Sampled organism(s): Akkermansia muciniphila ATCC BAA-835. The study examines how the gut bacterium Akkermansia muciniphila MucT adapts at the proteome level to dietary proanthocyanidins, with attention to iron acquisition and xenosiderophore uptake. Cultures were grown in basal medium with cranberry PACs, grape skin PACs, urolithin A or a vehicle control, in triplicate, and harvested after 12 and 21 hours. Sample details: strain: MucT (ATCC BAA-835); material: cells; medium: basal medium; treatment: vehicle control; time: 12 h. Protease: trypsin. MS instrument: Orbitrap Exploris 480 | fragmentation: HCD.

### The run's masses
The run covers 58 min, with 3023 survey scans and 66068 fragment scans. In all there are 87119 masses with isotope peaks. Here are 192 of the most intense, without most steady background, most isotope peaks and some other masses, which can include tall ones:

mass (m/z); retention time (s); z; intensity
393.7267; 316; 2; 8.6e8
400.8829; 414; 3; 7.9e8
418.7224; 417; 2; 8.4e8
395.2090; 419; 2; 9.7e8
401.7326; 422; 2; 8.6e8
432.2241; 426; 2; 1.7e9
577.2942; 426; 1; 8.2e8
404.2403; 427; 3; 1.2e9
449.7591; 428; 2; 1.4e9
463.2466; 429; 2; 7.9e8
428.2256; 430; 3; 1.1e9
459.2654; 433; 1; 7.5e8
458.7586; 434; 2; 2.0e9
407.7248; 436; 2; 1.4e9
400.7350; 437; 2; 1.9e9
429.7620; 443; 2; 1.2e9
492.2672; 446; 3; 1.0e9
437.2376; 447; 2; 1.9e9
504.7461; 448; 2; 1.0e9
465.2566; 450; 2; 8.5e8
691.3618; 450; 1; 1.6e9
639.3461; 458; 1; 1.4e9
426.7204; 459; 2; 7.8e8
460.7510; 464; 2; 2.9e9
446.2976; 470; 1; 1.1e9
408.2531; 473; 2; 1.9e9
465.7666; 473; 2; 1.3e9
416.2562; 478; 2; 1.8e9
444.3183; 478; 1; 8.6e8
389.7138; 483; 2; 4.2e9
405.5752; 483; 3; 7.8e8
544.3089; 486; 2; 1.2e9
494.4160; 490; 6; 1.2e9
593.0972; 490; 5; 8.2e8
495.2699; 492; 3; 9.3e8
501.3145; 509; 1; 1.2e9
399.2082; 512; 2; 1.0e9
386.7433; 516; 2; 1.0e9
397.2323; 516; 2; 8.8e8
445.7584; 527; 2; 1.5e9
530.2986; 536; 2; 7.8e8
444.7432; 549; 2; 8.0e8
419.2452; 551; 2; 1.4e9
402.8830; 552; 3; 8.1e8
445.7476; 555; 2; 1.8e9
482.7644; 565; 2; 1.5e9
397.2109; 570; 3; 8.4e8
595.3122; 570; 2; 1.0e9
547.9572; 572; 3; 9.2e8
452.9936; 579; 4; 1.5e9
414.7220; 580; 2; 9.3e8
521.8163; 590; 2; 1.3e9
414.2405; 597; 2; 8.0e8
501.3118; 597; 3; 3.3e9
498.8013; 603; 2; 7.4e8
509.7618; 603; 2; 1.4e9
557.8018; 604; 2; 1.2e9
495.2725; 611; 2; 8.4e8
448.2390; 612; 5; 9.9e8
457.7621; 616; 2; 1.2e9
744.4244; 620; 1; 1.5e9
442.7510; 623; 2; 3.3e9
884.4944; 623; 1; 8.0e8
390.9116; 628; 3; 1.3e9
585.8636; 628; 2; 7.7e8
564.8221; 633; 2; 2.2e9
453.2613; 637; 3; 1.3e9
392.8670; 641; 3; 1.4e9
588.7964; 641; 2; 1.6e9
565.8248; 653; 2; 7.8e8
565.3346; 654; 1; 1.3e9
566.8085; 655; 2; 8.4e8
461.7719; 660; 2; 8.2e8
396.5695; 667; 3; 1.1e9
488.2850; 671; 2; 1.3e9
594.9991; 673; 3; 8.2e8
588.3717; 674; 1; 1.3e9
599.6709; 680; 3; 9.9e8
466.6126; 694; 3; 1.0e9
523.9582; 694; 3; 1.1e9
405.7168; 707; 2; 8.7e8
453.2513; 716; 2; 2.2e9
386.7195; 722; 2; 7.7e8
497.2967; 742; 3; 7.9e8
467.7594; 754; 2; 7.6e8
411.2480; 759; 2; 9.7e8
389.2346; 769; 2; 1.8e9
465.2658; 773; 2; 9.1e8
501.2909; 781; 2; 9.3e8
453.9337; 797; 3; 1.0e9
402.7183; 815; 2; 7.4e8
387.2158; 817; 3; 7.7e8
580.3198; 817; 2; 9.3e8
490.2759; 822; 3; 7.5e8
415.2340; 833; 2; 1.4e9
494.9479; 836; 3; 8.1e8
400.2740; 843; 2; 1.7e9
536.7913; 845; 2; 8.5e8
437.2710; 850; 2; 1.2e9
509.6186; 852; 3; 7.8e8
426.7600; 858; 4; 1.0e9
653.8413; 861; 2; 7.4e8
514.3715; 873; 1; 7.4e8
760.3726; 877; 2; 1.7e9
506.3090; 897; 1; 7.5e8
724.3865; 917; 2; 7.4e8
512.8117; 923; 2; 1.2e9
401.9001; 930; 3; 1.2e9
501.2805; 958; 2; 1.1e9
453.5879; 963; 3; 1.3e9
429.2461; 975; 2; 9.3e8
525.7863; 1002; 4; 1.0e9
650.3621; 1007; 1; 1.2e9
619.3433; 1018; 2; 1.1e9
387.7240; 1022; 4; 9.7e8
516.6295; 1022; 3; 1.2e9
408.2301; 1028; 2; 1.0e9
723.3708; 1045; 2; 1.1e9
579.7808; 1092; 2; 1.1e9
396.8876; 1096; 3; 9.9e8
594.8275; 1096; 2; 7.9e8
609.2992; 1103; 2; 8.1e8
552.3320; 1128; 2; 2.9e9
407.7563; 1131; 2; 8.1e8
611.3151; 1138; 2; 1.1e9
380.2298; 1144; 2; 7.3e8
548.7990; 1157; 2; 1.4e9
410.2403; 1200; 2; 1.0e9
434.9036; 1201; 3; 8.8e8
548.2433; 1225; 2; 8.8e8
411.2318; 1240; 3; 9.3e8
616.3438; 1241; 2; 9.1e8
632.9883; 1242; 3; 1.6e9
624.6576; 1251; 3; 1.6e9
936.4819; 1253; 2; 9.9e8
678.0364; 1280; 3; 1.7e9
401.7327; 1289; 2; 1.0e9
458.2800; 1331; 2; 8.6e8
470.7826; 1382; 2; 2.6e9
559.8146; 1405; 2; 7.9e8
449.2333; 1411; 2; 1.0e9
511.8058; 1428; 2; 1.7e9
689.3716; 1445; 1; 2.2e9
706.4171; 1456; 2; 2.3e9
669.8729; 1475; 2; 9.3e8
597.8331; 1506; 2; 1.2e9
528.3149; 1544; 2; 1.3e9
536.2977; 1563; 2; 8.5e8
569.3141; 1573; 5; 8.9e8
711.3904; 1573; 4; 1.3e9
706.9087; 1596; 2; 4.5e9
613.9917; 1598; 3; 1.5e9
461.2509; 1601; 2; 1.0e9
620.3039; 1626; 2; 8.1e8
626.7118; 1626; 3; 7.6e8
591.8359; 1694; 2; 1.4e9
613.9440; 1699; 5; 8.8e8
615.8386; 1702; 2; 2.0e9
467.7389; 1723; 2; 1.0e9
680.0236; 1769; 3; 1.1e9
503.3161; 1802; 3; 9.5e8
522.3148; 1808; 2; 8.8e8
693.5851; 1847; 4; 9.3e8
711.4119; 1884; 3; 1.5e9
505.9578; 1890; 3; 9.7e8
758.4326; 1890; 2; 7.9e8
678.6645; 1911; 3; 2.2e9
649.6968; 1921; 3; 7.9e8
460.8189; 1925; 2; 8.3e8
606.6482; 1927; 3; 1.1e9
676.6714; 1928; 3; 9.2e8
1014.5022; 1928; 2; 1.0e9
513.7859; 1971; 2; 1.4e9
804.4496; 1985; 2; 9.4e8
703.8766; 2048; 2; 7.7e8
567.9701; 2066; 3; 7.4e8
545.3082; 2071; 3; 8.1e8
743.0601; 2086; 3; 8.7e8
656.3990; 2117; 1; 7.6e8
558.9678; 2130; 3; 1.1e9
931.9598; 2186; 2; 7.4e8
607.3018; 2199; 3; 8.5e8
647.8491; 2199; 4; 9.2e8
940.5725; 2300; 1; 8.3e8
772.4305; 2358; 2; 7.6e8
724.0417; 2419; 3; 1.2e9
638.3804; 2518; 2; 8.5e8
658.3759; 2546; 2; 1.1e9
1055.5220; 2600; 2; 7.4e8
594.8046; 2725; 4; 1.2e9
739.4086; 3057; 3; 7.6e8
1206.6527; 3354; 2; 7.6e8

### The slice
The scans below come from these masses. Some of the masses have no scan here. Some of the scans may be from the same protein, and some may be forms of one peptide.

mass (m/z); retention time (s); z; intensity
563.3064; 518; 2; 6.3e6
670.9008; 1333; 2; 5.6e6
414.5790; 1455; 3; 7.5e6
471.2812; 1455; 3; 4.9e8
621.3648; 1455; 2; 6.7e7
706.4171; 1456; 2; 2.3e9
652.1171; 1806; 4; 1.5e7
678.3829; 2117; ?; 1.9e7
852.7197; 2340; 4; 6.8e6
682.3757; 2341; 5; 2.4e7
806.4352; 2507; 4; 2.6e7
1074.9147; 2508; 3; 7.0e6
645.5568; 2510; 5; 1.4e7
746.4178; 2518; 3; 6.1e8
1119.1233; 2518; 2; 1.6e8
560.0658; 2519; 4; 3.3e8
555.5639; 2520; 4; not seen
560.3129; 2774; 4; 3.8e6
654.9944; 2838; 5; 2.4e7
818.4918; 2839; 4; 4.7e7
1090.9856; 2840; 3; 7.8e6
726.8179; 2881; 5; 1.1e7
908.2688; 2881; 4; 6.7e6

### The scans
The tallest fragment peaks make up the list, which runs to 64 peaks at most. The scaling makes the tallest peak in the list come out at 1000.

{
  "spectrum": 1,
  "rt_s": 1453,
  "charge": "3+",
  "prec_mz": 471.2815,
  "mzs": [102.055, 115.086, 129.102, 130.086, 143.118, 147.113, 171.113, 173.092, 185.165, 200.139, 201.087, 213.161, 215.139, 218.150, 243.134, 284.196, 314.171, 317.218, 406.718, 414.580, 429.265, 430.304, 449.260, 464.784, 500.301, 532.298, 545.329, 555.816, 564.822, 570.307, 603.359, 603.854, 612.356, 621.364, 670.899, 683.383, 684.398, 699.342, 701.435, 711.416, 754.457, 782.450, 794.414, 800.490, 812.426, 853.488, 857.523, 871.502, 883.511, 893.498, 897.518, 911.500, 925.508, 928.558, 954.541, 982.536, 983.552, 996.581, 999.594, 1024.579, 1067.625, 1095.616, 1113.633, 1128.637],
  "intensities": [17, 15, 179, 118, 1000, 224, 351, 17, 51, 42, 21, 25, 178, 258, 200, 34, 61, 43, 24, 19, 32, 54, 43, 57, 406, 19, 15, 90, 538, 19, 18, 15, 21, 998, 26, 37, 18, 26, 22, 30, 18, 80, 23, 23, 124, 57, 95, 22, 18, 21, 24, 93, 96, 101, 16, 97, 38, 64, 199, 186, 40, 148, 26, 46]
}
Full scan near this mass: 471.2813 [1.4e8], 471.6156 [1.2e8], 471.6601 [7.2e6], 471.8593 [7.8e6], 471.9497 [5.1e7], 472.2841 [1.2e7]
Call: AVLEAAGVRDIVAK - confident
Ion assignments: 102.055 immonium E, 129.102 y1-18, 130.086 y1-17, 143.118 a2, 147.113 y1, 171.113 b2, 173.092 internal EA-28, 185.165 internal VL-28, 200.139 y2-18, 201.087 internal EA, 213.161 internal VL, 215.139 internal LE-28, 218.150 y2, 243.134 internal LE, 284.196 b3, 314.171 internal LEA, 317.218 y3, 414.580 y12(3+), 429.265 y8(2+), 430.304 y4, 464.784 y9(2+), 500.301 y10(2+), 545.329 y5, 555.816 y11-18(2+), 564.822 y11(2+), 612.356 y12-18(2+), 621.364 y12(2+), 670.899 y13(2+), 684.398 y6-17, 701.435 y6, 857.523 y8, 928.558 y9, 954.541 a10, 982.536 b10, 999.594 y10, 1067.625 a11, 1095.616 b11, 1128.637 y11

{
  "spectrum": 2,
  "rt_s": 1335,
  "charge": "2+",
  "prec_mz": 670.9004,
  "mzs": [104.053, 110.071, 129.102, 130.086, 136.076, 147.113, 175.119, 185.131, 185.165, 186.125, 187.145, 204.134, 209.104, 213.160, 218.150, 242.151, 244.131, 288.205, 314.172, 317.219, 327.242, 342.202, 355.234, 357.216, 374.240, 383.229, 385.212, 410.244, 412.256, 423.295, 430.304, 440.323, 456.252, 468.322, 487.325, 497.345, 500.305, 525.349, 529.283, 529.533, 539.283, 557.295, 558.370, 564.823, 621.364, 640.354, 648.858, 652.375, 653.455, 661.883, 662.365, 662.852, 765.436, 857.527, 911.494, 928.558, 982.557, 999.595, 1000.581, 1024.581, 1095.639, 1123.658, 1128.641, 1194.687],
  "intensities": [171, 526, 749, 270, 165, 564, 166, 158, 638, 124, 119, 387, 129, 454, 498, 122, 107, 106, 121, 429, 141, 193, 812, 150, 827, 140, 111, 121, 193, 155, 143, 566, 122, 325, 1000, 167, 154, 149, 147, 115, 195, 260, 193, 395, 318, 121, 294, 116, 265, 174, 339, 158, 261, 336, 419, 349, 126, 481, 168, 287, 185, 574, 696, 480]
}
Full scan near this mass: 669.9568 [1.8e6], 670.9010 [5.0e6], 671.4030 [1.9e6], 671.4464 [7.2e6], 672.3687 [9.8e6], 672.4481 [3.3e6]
Relative to scan 1, the neutral mass is about 71.04 Da lighter. The peaks in common include that scan's y4, y8, y9, y10, y10(2+), y11, y11(2+) and y12(2+). Moved by the same mass: that scan's b3 to 213.160 (b2 here), b10 to 911.494 (b9 here), b11 to 1024.581 (b10 here).
Call: VLEAAGVRDIVAK - confident
Ion assignments: 129.102 y1-18, 130.086 y1-17, 147.113 y1, 185.165 a2, 213.160 b2, 218.150 y2, 314.172 internal LEA, 317.219 y3, 342.202 b3, 385.212 internal LEAA, 430.304 y4, 456.252 b9(2+), 500.305 y10(2+), 564.823 y11(2+), 621.364 y12(2+), 857.527 y8, 911.494 b9, 928.558 y9, 999.595 y10, 1024.581 b10, 1123.658 b11, 1128.641 y11, 1194.687 b12

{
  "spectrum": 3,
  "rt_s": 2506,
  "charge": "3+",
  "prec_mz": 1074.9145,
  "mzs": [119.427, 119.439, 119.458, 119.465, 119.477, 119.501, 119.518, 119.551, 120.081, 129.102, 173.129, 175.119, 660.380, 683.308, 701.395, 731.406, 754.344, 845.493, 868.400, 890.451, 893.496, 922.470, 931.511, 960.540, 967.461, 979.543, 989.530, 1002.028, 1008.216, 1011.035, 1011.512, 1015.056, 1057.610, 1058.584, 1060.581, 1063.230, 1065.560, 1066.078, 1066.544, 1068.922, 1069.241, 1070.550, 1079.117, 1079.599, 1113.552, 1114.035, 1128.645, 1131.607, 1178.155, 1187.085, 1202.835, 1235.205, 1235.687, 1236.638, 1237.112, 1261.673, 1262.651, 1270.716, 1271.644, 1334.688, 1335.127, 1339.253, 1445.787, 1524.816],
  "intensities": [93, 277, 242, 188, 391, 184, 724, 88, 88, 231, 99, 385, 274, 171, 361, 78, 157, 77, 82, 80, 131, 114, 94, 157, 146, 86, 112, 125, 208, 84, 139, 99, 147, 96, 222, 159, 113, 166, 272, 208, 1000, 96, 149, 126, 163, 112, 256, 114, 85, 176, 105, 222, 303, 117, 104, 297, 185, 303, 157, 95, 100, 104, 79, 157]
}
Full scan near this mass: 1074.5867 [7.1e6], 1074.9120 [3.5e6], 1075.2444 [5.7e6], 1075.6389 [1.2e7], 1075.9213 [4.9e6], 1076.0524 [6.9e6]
Call: SLGSSNHANVVKATLQALASLRTSDQVLADR - probable
Ion assignments: 173.129 a2, 175.119 y1, 683.308 b7, 701.395 y6, 731.406 b15-18(2+), 754.344 b8, 868.400 b9, 967.461 b10, 979.543 y18(2+), 1008.216 y29(3+), 1015.056 y19(2+), 1066.544 b11, 1068.922 prec-18(3+), 1069.241 prec-17(3+), 1079.117 y20(2+), 1128.645 y21(2+), 1178.155 y22(2+), 1235.205 y23(2+), 1261.673 b25(2+), 1270.716 y24(2+), 1339.253 y25(2+), 1524.816 b30(2+)

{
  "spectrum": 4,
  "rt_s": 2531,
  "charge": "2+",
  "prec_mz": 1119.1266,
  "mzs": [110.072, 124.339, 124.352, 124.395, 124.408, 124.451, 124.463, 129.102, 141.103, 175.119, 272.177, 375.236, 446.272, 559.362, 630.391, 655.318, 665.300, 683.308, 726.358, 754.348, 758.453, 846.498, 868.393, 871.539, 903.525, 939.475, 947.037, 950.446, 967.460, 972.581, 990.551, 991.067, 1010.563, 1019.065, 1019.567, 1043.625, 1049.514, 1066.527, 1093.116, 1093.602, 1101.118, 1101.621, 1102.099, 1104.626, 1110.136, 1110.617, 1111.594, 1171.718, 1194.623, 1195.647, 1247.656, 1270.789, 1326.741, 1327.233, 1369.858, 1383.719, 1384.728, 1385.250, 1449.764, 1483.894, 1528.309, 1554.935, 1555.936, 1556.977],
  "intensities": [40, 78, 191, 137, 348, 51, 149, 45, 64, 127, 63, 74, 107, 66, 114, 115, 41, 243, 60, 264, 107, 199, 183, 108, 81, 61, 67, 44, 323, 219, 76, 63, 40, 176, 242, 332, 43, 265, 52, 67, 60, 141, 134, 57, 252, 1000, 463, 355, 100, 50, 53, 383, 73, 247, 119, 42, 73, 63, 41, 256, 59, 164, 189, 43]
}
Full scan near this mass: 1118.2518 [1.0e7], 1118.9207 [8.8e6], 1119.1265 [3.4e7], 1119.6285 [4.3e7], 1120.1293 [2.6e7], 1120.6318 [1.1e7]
Against scan 3, this peptide measures about 985.48 Da lighter. The peaks in common include that scan's b7, b8, b9, b10, b11 and y1. Shifted by that mass, divided by the ion's charge: scan 3's y25(2+) to 846.498 (y16(2+) here).
Call: SLGSSNHANVVKATLQALASLR - confident
Ion assignments: 110.072 immonium H, 175.119 y1, 375.236 y3, 446.272 y4, 559.362 y5, 630.391 y6, 655.318 a7, 665.300 b7-18, 683.308 b7, 726.358 a8, 754.348 b8, 758.453 y7, 846.498 y16(2+), 868.393 b9, 871.539 y8, 903.525 y17(2+), 947.037 y18(2+), 950.446 b10-17, 967.460 b10, 972.581 y9, 990.551 y19(2+), 1010.563 y20-17(2+), 1019.065 y20(2+), 1019.567 y20(2+) M+1, 1043.625 y10, 1049.514 b11-17, 1066.527 b11, 1110.617 prec-17(2+), 1171.718 y11, 1194.623 b12, 1247.656 b13-18, 1270.789 y12, 1369.858 y13, 1483.894 y14, 1554.935 y15, 1555.936 y15 M+1

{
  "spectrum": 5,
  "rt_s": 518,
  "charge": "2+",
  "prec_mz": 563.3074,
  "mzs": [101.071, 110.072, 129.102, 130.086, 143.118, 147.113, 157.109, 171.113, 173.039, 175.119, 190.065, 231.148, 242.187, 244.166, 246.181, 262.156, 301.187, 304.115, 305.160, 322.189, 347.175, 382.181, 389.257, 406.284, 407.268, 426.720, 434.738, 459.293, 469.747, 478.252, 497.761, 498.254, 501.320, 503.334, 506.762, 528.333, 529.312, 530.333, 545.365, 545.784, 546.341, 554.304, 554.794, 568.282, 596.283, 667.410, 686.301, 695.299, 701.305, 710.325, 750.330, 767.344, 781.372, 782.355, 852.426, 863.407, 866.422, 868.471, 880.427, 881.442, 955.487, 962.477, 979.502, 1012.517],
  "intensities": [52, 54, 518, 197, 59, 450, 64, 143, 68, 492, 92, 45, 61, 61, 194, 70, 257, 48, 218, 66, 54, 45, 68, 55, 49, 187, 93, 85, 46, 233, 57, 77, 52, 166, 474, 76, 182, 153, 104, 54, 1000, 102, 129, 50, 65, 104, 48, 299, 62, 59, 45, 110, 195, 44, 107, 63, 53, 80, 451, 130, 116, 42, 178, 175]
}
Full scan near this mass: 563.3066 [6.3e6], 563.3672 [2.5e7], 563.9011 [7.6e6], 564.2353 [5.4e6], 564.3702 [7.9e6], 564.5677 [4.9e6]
Call: LGSSNHANVVK - confident
Ion assignments: 110.072 immonium H, 129.102 y1-18, 130.086 y1-17, 143.118 a2, 147.113 y1, 171.113 b2, 246.181 y2, 382.181 b8-18(2+), 434.738 y8(2+), 459.293 y4, 478.252 y9(2+), 497.761 y10-18(2+), 498.254 y10-17(2+), 506.762 y10(2+), 530.333 y5, 554.304 prec-18(2+), 554.794 prec-17(2+), 568.282 a6, 596.283 b6, 863.407 b9-17, 868.471 y8, 880.427 b9, 955.487 y9, 962.477 b10-17, 979.502 b10, 1012.517 y10

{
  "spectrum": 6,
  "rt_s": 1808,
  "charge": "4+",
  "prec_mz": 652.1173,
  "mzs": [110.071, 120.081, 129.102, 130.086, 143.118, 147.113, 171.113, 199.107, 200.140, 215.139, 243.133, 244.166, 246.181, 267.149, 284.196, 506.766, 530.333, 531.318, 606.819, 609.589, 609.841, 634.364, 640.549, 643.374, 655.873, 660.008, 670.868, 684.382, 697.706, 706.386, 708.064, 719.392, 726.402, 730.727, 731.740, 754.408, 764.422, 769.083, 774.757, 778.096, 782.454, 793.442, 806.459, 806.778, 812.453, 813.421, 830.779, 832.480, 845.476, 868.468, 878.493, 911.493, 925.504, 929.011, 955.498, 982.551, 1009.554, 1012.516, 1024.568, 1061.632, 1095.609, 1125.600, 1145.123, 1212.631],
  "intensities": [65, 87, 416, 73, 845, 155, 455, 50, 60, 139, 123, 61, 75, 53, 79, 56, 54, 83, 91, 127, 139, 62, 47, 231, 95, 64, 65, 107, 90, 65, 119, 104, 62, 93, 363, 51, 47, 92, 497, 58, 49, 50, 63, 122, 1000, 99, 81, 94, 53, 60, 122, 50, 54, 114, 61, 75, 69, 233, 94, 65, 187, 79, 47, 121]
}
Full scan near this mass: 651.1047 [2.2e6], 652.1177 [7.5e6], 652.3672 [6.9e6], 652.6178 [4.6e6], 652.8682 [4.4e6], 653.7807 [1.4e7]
Compared with scan 1, this peptide measures about 1193.62 Da heavier. Shared peaks include that scan's b2, b3, b11 and y1.
Call: AVLEAAGVRDIVAKSLGSSNHANVVK - confident
Ion assignments: 110.071 immonium H, 129.102 y1-18, 130.086 y1-17, 143.118 a2, 147.113 y1, 171.113 b2, 200.140 internal AK, 215.139 internal LE-28, 243.133 internal LE, 246.181 y2, 284.196 b3, 506.766 y10(2+), 530.333 y5, 606.819 y12(2+), 609.589 y24(4+), 609.841 y24(4+) M+1, 670.868 y13(2+), 684.382 y20(3+), 706.386 y14(2+), 708.064 y21(3+), 731.740 y22(3+), 754.408 b23(3+), 774.757 y23(3+), 812.453 y16(2+), 845.476 y25(3+), 868.468 y8, 955.498 y9, 1012.516 y10, 1095.609 b11, 1125.600 y11, 1212.631 y12

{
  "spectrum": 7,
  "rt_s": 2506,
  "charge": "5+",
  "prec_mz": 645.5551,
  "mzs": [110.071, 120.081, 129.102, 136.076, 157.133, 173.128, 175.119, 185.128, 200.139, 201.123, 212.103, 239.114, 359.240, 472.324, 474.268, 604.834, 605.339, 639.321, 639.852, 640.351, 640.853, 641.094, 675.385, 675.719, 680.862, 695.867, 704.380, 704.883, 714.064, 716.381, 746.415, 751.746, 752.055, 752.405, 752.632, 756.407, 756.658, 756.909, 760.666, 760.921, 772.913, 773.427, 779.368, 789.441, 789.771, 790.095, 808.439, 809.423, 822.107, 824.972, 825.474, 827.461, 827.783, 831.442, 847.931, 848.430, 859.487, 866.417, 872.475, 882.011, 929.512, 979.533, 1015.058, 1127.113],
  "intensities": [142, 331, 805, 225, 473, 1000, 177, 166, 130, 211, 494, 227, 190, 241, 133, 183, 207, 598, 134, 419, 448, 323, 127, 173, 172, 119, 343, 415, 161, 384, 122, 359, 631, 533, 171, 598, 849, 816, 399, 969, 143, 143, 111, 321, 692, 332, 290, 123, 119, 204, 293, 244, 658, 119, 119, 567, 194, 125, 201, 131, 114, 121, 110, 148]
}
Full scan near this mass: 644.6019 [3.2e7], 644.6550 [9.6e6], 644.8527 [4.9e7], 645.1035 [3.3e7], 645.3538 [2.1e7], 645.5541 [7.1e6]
Call: SLGSSNHANVVKATLQALASLRTSDQVLADR at M+1 - probable
Ion assignments: 110.071 immonium H, 173.128 a2, 175.119 y1, 201.123 b2, 474.268 y4, 680.862 y12(2+), 716.381 y13(2+), 772.913 y14(2+), 808.439 y15(2+), 831.442 b17-17(2+), 872.475 y16(2+), 979.533 y18(2+), 1015.058 y19(2+)

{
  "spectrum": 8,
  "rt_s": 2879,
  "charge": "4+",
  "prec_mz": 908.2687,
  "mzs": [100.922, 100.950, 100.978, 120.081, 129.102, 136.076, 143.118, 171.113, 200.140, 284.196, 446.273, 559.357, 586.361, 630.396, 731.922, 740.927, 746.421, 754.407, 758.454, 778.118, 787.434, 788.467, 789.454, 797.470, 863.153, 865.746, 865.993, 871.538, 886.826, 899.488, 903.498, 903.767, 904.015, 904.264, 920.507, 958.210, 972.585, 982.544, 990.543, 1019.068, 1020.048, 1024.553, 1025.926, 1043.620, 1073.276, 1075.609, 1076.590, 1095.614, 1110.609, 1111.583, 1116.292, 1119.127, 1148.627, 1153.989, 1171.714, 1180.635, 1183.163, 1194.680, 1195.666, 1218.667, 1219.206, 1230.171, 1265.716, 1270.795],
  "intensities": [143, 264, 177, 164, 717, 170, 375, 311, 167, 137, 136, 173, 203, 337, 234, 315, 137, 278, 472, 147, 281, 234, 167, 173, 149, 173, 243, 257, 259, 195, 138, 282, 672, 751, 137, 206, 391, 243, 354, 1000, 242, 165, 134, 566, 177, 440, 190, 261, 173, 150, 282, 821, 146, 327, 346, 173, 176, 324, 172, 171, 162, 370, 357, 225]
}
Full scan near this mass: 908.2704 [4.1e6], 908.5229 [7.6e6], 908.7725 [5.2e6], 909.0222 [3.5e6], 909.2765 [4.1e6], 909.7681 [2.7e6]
Compared with scan 6, the neutral mass is about 1024.61 Da heavier. The peaks in common include that scan's b2, b3, b11 and b23(3+). Shifted by that mass, divided by the ion's charge: scan 6's y1 to 1171.714 (y11 here), y2 to 1270.795 (y12 here), y10(2+) to 1019.068 (y20(2+) here), y12(2+) to 1119.127 (y22(2+) here), y13(2+) to 1183.163 (y23(2+) here).
Call: AVLEAAGVRDIVAKSLGSSNHANVVKATLQALASLR - confident
Ion assignments: 143.118 a2, 171.113 b2, 200.140 internal AK, 284.196 b3, 446.273 y4, 559.357 y5, 586.361 y11(2+), 630.396 y6, 731.922 b15-18(2+), 740.927 b15(2+), 746.421 y22(3+), 754.407 b23(3+), 758.454 y7, 787.434 b24(3+), 788.467 b16-18(2+), 797.470 b16(2+), 863.153 b26(3+), 865.746 y34(4+), 865.993 y34(4+) M+1, 871.538 y8, 886.826 b27(3+), 903.767 prec-18(4+), 904.015 prec-17(4+), 904.264 prec-17(4+) M+1, 920.507 b28(3+), 958.210 b29(3+), 972.585 y9, 982.544 b10, 990.543 y19(2+), 1019.068 y20(2+), 1024.553 b31(3+), 1025.926 y30(3+), 1043.620 y10, 1073.276 y32(3+), 1075.609 y21(2+), 1095.614 b11, 1110.609 y22-17(2+), 1116.292 y33(3+), 1119.127 y22(2+), 1153.989 y34(3+), 1171.714 y11, 1180.635 b24(2+), 1183.163 y23(2+), 1194.680 b12, 1230.171 b25(2+), 1265.716 b13, 1270.795 y12

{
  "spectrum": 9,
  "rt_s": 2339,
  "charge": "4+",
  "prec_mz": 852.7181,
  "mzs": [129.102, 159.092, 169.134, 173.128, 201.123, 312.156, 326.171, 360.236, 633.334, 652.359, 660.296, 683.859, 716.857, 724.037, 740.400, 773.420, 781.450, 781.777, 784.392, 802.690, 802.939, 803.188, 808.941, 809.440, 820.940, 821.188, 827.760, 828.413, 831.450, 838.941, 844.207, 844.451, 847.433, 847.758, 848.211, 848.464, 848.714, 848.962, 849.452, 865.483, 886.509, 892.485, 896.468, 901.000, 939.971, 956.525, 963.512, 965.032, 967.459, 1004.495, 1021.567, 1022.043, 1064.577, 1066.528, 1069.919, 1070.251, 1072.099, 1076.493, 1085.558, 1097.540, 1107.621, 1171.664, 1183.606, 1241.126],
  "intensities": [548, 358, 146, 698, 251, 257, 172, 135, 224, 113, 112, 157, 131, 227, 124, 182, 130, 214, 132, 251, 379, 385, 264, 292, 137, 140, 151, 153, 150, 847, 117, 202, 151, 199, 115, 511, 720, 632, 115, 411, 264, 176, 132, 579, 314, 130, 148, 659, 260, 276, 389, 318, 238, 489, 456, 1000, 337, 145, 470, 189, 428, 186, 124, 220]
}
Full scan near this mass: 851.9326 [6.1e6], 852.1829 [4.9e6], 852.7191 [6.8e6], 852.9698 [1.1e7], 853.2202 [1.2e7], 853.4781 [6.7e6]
Against scan 3, the neutral mass is about 185.12 Da heavier. Shared peaks include scan 3's b10 and b11. Moved by the same mass, divided by the ion's charge: scan 3's y1 to 360.236 (y3 here), y6 to 886.509 (y8 here), y18(2+) to 1072.099 (y20(2+) here), y19(2+) to 1107.621 (y21(2+) here), y20(2+) to 1171.664 (y22(2+) here).
Call: SLGSSNHANVVKATLQALASLRTSDQVLADRGK - probable
Ion assignments: 129.102 y1-18, 159.092 y4(3+), 173.128 a2, 201.123 b2, 360.236 y3, 633.334 b13(2+), 683.859 b14(2+), 740.400 b15(2+), 773.420 y14(2+), 781.450 y22(3+), 781.777 y22(3+) M+1, 802.690 y31(4+), 802.939 y31(4+) M+1, 803.188 y31(4+) M+2, 808.941 y15(2+), 809.440 y15(2+) M+1, 848.211 prec-18(4+), 848.464 prec-17(4+), 848.714 prec-17(4+) M+1, 848.962 prec-17(4+) M+2, 865.483 y16(2+), 886.509 y8, 892.485 y17-17(2+), 901.000 y17(2+), 956.525 y18-17(2+), 965.032 y18(2+), 967.459 b10, 1021.567 y19(2+), 1066.528 b11, 1069.919 y31(3+), 1070.251 y31(3+) M+1, 1072.099 y20(2+), 1107.621 y21(2+), 1171.664 y22(2+)

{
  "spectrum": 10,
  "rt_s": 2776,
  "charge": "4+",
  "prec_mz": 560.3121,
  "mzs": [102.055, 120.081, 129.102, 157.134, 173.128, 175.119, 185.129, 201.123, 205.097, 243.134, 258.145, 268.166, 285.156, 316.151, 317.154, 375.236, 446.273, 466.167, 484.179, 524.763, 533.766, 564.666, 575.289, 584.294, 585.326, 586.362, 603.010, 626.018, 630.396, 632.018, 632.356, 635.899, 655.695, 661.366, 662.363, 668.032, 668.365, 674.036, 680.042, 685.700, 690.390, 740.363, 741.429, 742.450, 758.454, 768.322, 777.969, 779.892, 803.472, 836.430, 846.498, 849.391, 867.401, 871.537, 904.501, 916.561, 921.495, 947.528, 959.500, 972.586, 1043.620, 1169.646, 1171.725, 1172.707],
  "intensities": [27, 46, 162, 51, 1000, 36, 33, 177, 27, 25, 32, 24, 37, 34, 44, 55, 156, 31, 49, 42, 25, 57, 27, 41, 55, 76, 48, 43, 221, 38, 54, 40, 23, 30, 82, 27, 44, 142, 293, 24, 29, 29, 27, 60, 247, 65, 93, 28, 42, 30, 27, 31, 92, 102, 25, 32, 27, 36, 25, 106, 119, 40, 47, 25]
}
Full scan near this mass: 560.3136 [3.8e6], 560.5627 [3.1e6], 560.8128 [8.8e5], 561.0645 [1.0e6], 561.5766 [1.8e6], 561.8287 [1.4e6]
Relative to scan 4, this peptide measures about 0.98 Da heavier. Shared peaks include that scan's y4, y6, y7, y8, y9, y10, y11 and y16(2+). Shifted by that mass, divided by the ion's charge: scan 4's y18(2+) to 947.528.
Call: SLGSSN[+0.9840]HANVVKATLQALASLR - probable; or SLGSSNHANVVKATLQALASLR at M+1 - unlikely
Deamidation and a 13C precursor both add about 1 Da.
Ion assignments, taking the likeliest candidate: 157.134 internal AL-28, 173.128 a2, 175.119 y1, 185.129 internal AL, 201.123 b2, 258.145 b3, 285.156 internal ANV, 375.236 y3, 446.273 y4, 564.666 y16(3+), 586.362 y11(2+), 603.010 y17(3+), 630.396 y6, 632.018 y18(3+), 632.356 y18(3+) M+1, 635.899 y12(2+), 680.042 y20(3+), 741.429 y7-17, 742.450 y14(2+), 758.454 y7, 777.969 y15(2+), 846.498 y16(2+), 871.537 y8, 947.528 y18(2+), 972.586 y9, 1043.620 y10, 1171.725 y11

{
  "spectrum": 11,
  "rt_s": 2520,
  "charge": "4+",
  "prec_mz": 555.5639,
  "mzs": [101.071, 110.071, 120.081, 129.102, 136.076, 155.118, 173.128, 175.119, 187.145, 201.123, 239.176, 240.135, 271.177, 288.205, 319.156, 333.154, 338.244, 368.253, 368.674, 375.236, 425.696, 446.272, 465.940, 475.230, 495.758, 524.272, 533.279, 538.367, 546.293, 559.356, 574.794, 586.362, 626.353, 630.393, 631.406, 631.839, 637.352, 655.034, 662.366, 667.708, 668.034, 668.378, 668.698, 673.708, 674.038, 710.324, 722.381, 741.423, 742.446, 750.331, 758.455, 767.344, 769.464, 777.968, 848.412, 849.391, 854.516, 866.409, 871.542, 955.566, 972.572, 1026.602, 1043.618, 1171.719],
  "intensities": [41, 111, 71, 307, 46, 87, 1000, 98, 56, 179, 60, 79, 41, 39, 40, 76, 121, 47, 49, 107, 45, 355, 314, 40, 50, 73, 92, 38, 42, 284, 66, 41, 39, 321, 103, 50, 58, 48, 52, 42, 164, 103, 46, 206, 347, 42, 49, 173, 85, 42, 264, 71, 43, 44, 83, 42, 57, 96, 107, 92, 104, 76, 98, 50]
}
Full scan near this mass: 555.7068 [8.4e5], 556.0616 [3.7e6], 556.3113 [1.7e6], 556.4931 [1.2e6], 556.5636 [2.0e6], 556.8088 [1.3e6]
Call: SLGS[-18.0106]SNHANVVKATLQALASLR - possible; or SLGSS[-18.0106]NHANVVKATLQALASLR - possible
These differ only in where the modification sits.
Ion assignments, taking the likeliest candidate: 101.071 immonium Q, 110.071 immonium H, 173.128 a2, 175.119 y1, 201.123 b2, 240.135 b3-18, 271.177 y2-17, 288.205 y2, 333.154 b7(2+), 368.674 b8(2+), 375.236 y3, 425.696 b9(2+), 446.272 y4, 475.230 b10(2+), 559.356 y5, 586.362 y11(2+), 630.393 y6, 673.708 y20(3+), 674.038 y20(3+) M+1, 722.381 b15-18(2+), 741.423 y7-17, 742.446 y14(2+), 758.455 y7, 769.464 y15-17(2+), 777.968 y15(2+), 854.516 y8-17, 871.542 y8, 955.566 y9-17, 972.572 y9, 1026.602 y10-17, 1043.618 y10, 1171.719 y11

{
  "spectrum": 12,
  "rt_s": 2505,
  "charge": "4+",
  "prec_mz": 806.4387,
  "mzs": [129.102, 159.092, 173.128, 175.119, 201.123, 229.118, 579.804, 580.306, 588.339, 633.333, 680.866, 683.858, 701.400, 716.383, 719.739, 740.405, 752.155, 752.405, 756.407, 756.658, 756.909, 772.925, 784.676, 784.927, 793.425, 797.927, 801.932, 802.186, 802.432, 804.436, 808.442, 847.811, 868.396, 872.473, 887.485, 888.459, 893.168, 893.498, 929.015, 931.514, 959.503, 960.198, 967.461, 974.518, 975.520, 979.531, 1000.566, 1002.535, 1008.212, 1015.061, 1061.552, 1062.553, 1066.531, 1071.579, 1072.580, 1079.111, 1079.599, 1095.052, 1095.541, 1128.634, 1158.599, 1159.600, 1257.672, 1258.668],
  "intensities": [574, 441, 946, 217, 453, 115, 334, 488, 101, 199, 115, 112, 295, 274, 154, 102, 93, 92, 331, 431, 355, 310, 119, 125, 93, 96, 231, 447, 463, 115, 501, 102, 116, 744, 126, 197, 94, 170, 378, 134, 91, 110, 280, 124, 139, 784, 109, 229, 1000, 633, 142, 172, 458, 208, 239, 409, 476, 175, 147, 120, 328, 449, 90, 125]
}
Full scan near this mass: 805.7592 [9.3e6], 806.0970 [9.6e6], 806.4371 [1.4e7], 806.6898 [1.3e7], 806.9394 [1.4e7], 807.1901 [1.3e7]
Same neutral mass as scan 3, in a different charge state and at about the same time. Recurring here: that scan's b11, y1, y6, y18(2+), y19(2+), y20(2+), y21(2+) and y29(3+).
Call: SLGSSNHANVVKATLQALASLRTSDQVLADR - confident
Ion assignments: 173.128 a2, 175.119 y1, 201.123 b2, 633.333 b13(2+), 680.866 y12(2+), 683.858 b14(2+), 701.400 y6, 716.383 y13(2+), 719.739 y20(3+), 740.405 b15(2+), 756.407 y29(4+), 756.658 y29(4+) M+1, 756.909 y29(4+) M+2, 772.925 y14(2+), 784.676 y30(4+), 784.927 y30(4+) M+1, 801.932 prec-18(4+), 802.186 prec-17(4+), 802.432 prec-17(4+) M+1, 804.436 b16(2+), 808.442 y15(2+), 868.396 b9, 872.473 y16(2+), 887.485 b18-18(2+), 893.168 y25(3+), 893.498 y25(3+) M+1, 929.015 y17(2+), 960.198 y27(3+), 967.461 b10, 975.520 b20(2+), 979.531 y18(2+), 1008.212 y29(3+), 1015.061 y19(2+), 1066.531 b11, 1079.111 y20(2+), 1128.634 y21(2+)

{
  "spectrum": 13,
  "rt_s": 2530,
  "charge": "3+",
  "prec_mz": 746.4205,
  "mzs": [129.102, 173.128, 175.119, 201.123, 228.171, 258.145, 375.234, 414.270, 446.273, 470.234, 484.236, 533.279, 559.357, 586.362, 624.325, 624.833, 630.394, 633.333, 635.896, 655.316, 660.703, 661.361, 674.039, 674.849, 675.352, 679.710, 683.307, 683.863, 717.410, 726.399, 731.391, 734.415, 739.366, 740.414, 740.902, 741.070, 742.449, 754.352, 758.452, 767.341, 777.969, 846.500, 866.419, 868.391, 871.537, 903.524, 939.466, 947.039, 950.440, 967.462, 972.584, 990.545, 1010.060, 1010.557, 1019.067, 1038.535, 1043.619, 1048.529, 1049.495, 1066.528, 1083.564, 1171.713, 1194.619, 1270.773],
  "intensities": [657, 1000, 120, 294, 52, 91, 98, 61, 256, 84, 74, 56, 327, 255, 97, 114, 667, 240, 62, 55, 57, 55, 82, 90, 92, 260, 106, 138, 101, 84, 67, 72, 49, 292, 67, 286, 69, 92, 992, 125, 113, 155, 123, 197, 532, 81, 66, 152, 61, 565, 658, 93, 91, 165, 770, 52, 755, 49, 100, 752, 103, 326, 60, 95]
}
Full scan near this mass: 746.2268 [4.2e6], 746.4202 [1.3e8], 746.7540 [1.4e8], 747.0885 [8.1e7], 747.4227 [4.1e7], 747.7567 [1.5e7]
Same neutral mass as scan 4, in a different charge state and at about the same time. Recurring here: that scan's y10, y11, y12, y16(2+), y17(2+), y18(2+), y19(2+) and y20(2+).
Call: SLGSSNHANVVKATLQALASLR - confident
Ion assignments: 173.128 a2, 175.119 y1, 201.123 b2, 228.171 internal VK, 258.145 b3, 375.234 y3, 414.270 internal KATL, 446.273 y4, 484.236 b10(2+), 559.357 y5, 586.362 y11(2+), 624.325 b13-18(2+), 630.394 y6, 633.333 b13(2+), 635.896 y12(2+), 655.316 a7, 660.703 y19(3+), 674.849 b14-18(2+), 675.352 b14-17(2+), 679.710 y20(3+), 683.307 b7, 683.863 b14(2+), 717.410 y21(3+), 731.391 b15-18(2+), 742.449 y14(2+), 754.352 b8, 758.452 y7, 777.969 y15(2+), 846.500 y16(2+), 868.391 b9, 871.537 y8, 903.524 y17(2+), 939.466 a10, 947.039 y18(2+), 950.440 b10-17, 967.462 b10, 972.584 y9, 990.545 y19(2+), 1010.060 y20-18(2+), 1010.557 y20-17(2+), 1019.067 y20(2+), 1038.535 a11, 1043.619 y10, 1048.529 b11-18, 1049.495 b11-17, 1066.528 b11, 1171.713 y11, 1194.619 b12, 1270.773 y12

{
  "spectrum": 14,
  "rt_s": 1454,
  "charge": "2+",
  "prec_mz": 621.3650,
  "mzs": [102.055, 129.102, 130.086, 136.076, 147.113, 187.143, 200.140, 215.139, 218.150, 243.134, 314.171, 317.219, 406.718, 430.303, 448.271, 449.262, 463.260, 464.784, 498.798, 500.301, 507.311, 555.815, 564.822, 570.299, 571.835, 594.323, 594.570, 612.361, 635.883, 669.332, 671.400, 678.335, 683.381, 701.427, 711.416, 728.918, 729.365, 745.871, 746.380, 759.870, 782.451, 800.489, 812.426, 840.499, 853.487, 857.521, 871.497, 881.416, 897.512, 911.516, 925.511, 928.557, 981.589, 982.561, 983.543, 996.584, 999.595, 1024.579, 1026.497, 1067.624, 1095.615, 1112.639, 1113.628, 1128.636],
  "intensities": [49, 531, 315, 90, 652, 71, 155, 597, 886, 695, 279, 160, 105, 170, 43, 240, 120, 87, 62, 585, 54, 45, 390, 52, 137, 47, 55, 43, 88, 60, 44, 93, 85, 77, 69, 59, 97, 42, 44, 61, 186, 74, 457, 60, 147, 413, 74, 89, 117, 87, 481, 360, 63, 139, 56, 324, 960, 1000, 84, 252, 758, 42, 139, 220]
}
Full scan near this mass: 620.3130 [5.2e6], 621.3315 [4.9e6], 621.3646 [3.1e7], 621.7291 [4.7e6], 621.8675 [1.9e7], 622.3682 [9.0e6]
Relative to scan 2, the neutral mass is about 99.07 Da lighter. The peaks in common include that scan's y3, y4, y8, y9, y10, y10(2+), y11 and y11(2+). Shifted by that mass, divided by the ion's charge: scan 2's b3 to 243.134 (b2 here), b9 to 812.426 (b8 here), b9(2+) to 406.718 (b8(2+) here), b10 to 925.511 (b9 here), b11 to 1024.579 (b10 here).
Call: LEAAGVRDIVAK - confident
Ion assignments: 102.055 immonium E, 129.102 y1-18, 130.086 y1-17, 147.113 y1, 200.140 y2-18, 215.139 a2, 218.150 y2, 243.134 b2, 314.171 b3, 317.219 y3, 406.718 b8(2+), 430.303 y4, 463.260 b9(2+), 464.784 y9(2+), 500.301 y10(2+), 555.815 y11-18(2+), 564.822 y11(2+), 612.361 prec-18(2+), 701.427 y6, 812.426 b8, 840.499 y8-17, 857.521 y8, 897.512 a9, 925.511 b9, 928.557 y9, 981.589 y10-18, 982.561 y10-17, 996.584 a10, 999.595 y10, 1024.579 b10, 1067.624 a11, 1095.615 b11, 1128.636 y11

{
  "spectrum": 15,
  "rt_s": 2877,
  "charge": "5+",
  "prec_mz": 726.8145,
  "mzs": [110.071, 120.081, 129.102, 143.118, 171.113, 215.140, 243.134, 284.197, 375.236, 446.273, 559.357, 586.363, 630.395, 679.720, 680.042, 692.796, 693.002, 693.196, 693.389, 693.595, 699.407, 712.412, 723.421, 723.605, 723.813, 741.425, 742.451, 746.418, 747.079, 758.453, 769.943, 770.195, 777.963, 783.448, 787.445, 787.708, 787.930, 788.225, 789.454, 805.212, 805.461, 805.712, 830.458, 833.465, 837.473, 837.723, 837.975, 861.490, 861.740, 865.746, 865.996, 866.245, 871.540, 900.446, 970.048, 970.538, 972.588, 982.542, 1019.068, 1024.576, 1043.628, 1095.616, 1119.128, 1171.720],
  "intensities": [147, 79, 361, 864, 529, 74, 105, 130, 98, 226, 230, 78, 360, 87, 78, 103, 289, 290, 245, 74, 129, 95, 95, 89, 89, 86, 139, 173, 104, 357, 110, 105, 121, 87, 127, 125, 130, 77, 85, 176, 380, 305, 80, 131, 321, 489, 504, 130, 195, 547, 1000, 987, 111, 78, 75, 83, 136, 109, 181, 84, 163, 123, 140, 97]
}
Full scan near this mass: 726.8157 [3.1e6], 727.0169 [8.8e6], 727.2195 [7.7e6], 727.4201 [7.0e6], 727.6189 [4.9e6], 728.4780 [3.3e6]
Same neutral mass as scan 8, at another charge and at about the same time. Recurring here: that scan's y8, y9, y10, y11, y11(2+), y20(2+), y22(2+) and y22(3+).
Call: AVLEAAGVRDIVAKSLGSSNHANVVKATLQALASLR - confident
Ion assignments: 110.071 immonium H, 143.118 a2, 171.113 b2, 215.140 internal TL, 243.134 internal LE, 284.197 b3, 375.236 y3, 446.273 y4, 559.357 y5, 586.363 y11(2+), 630.395 y6, 679.720 y20(3+), 692.796 y34(5+), 693.002 y34(5+) M+1, 693.389 b8-18, 723.421 prec-17(5+), 741.425 y7-17, 742.451 y14(2+), 746.418 y22(3+), 758.453 y7, 777.963 y15(2+), 871.540 y8, 970.048 b20(2+), 972.588 y9, 982.542 b10, 1019.068 y20(2+), 1024.576 b31(3+), 1043.628 y10, 1095.616 b11, 1119.128 y22(2+), 1171.720 y11

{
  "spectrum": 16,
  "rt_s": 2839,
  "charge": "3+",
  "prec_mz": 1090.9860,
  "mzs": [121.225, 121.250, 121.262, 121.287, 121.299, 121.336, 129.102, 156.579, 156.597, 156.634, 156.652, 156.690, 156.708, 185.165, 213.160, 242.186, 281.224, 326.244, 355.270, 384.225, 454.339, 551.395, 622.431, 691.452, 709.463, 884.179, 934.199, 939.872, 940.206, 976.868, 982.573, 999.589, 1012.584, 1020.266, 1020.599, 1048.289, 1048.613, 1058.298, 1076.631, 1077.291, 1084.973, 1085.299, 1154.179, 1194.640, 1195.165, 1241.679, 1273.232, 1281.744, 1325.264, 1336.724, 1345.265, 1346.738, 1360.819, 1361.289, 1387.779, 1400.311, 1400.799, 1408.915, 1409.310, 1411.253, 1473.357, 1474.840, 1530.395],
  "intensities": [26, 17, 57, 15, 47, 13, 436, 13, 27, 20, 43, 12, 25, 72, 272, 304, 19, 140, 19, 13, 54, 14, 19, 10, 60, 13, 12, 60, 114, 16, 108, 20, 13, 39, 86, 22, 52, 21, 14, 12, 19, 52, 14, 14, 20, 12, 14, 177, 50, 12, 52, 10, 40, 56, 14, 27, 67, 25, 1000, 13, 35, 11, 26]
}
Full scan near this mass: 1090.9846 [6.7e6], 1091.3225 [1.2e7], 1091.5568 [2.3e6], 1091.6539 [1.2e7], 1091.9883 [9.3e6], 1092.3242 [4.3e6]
Call: VLLKPASPGTGLIAGNTIRAVLEAAGVRDIVAK - probable
Ion assignments: 129.102 y1-18, 185.165 a2, 213.160 b2, 242.186 internal LK, 326.244 b3, 355.270 internal LLK, 384.225 internal KPAS, 454.339 b4, 551.395 b5, 622.431 b6, 691.452 b7-18, 709.463 b7, 982.573 y10-17, 999.589 y10, 1012.584 y20(2+), 1020.266 y31(3+), 1020.599 y31(3+) M+1, 1084.973 prec-18(3+), 1085.299 prec-17(3+), 1154.179 y23(2+), 1273.232 y26-17(2+), 1281.744 y26(2+), 1325.264 y27(2+), 1400.311 y29-18(2+), 1400.799 y29-17(2+), 1409.310 y29(2+), 1473.357 y30(2+)

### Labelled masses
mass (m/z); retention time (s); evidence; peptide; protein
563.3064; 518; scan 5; LGSSNHANVVK; rpsE
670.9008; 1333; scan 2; VLEAAGVRDIVAK; rpsE
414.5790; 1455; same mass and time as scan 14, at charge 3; LEAAGVRDIVAK; rpsE
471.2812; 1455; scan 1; AVLEAAGVRDIVAK; rpsE
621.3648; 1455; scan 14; LEAAGVRDIVAK; rpsE
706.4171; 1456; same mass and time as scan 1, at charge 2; AVLEAAGVRDIVAK; rpsE
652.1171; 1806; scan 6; AVLEAAGVRDIVAKSLGSSNHANVVK; rpsE
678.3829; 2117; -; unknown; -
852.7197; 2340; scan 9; SLGSSNHANVVKATLQALASLRTSDQVLADRGK; rpsE
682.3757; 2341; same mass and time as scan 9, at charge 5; SLGSSNHANVVKATLQALASLRTSDQVLADRGK; rpsE
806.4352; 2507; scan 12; SLGSSNHANVVKATLQALASLRTSDQVLADR; rpsE
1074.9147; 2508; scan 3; SLGSSNHANVVKATLQALASLRTSDQVLADR; rpsE
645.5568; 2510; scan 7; SLGSSNHANVVKATLQALASLRTSDQVLADR at M+1; rpsE
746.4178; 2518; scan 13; SLGSSNHANVVKATLQALASLR; rpsE
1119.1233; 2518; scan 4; SLGSSNHANVVKATLQALASLR; rpsE
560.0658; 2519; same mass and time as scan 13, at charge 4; SLGSSNHANVVKATLQALASLR; rpsE
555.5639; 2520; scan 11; SLGS[-18.0106]SNHANVVKATLQALASLR (site uncertain); rpsE
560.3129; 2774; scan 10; SLGSSN[+0.9840]HANVVKATLQALASLR; rpsE
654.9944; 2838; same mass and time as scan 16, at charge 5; VLLKPASPGTGLIAGNTIRAVLEAAGVRDIVAK; rpsE
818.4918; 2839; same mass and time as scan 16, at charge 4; VLLKPASPGTGLIAGNTIRAVLEAAGVRDIVAK; rpsE
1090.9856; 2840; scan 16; VLLKPASPGTGLIAGNTIRAVLEAAGVRDIVAK; rpsE
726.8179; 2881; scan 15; AVLEAAGVRDIVAKSLGSSNHANVVKATLQALASLR; rpsE
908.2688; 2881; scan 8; AVLEAAGVRDIVAKSLGSSNHANVVKATLQALASLR; rpsE

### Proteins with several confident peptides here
- Scans 1, 2, 3, 4, 5, 6, 7, 8, 9, 10, 11, 12, 13, 14, 15 and 16: 10 peptides of Small ribosomal subunit protein uS5 (rpsE, A0A2N8I790). These scans cover residues 149-214 of its 220 residues.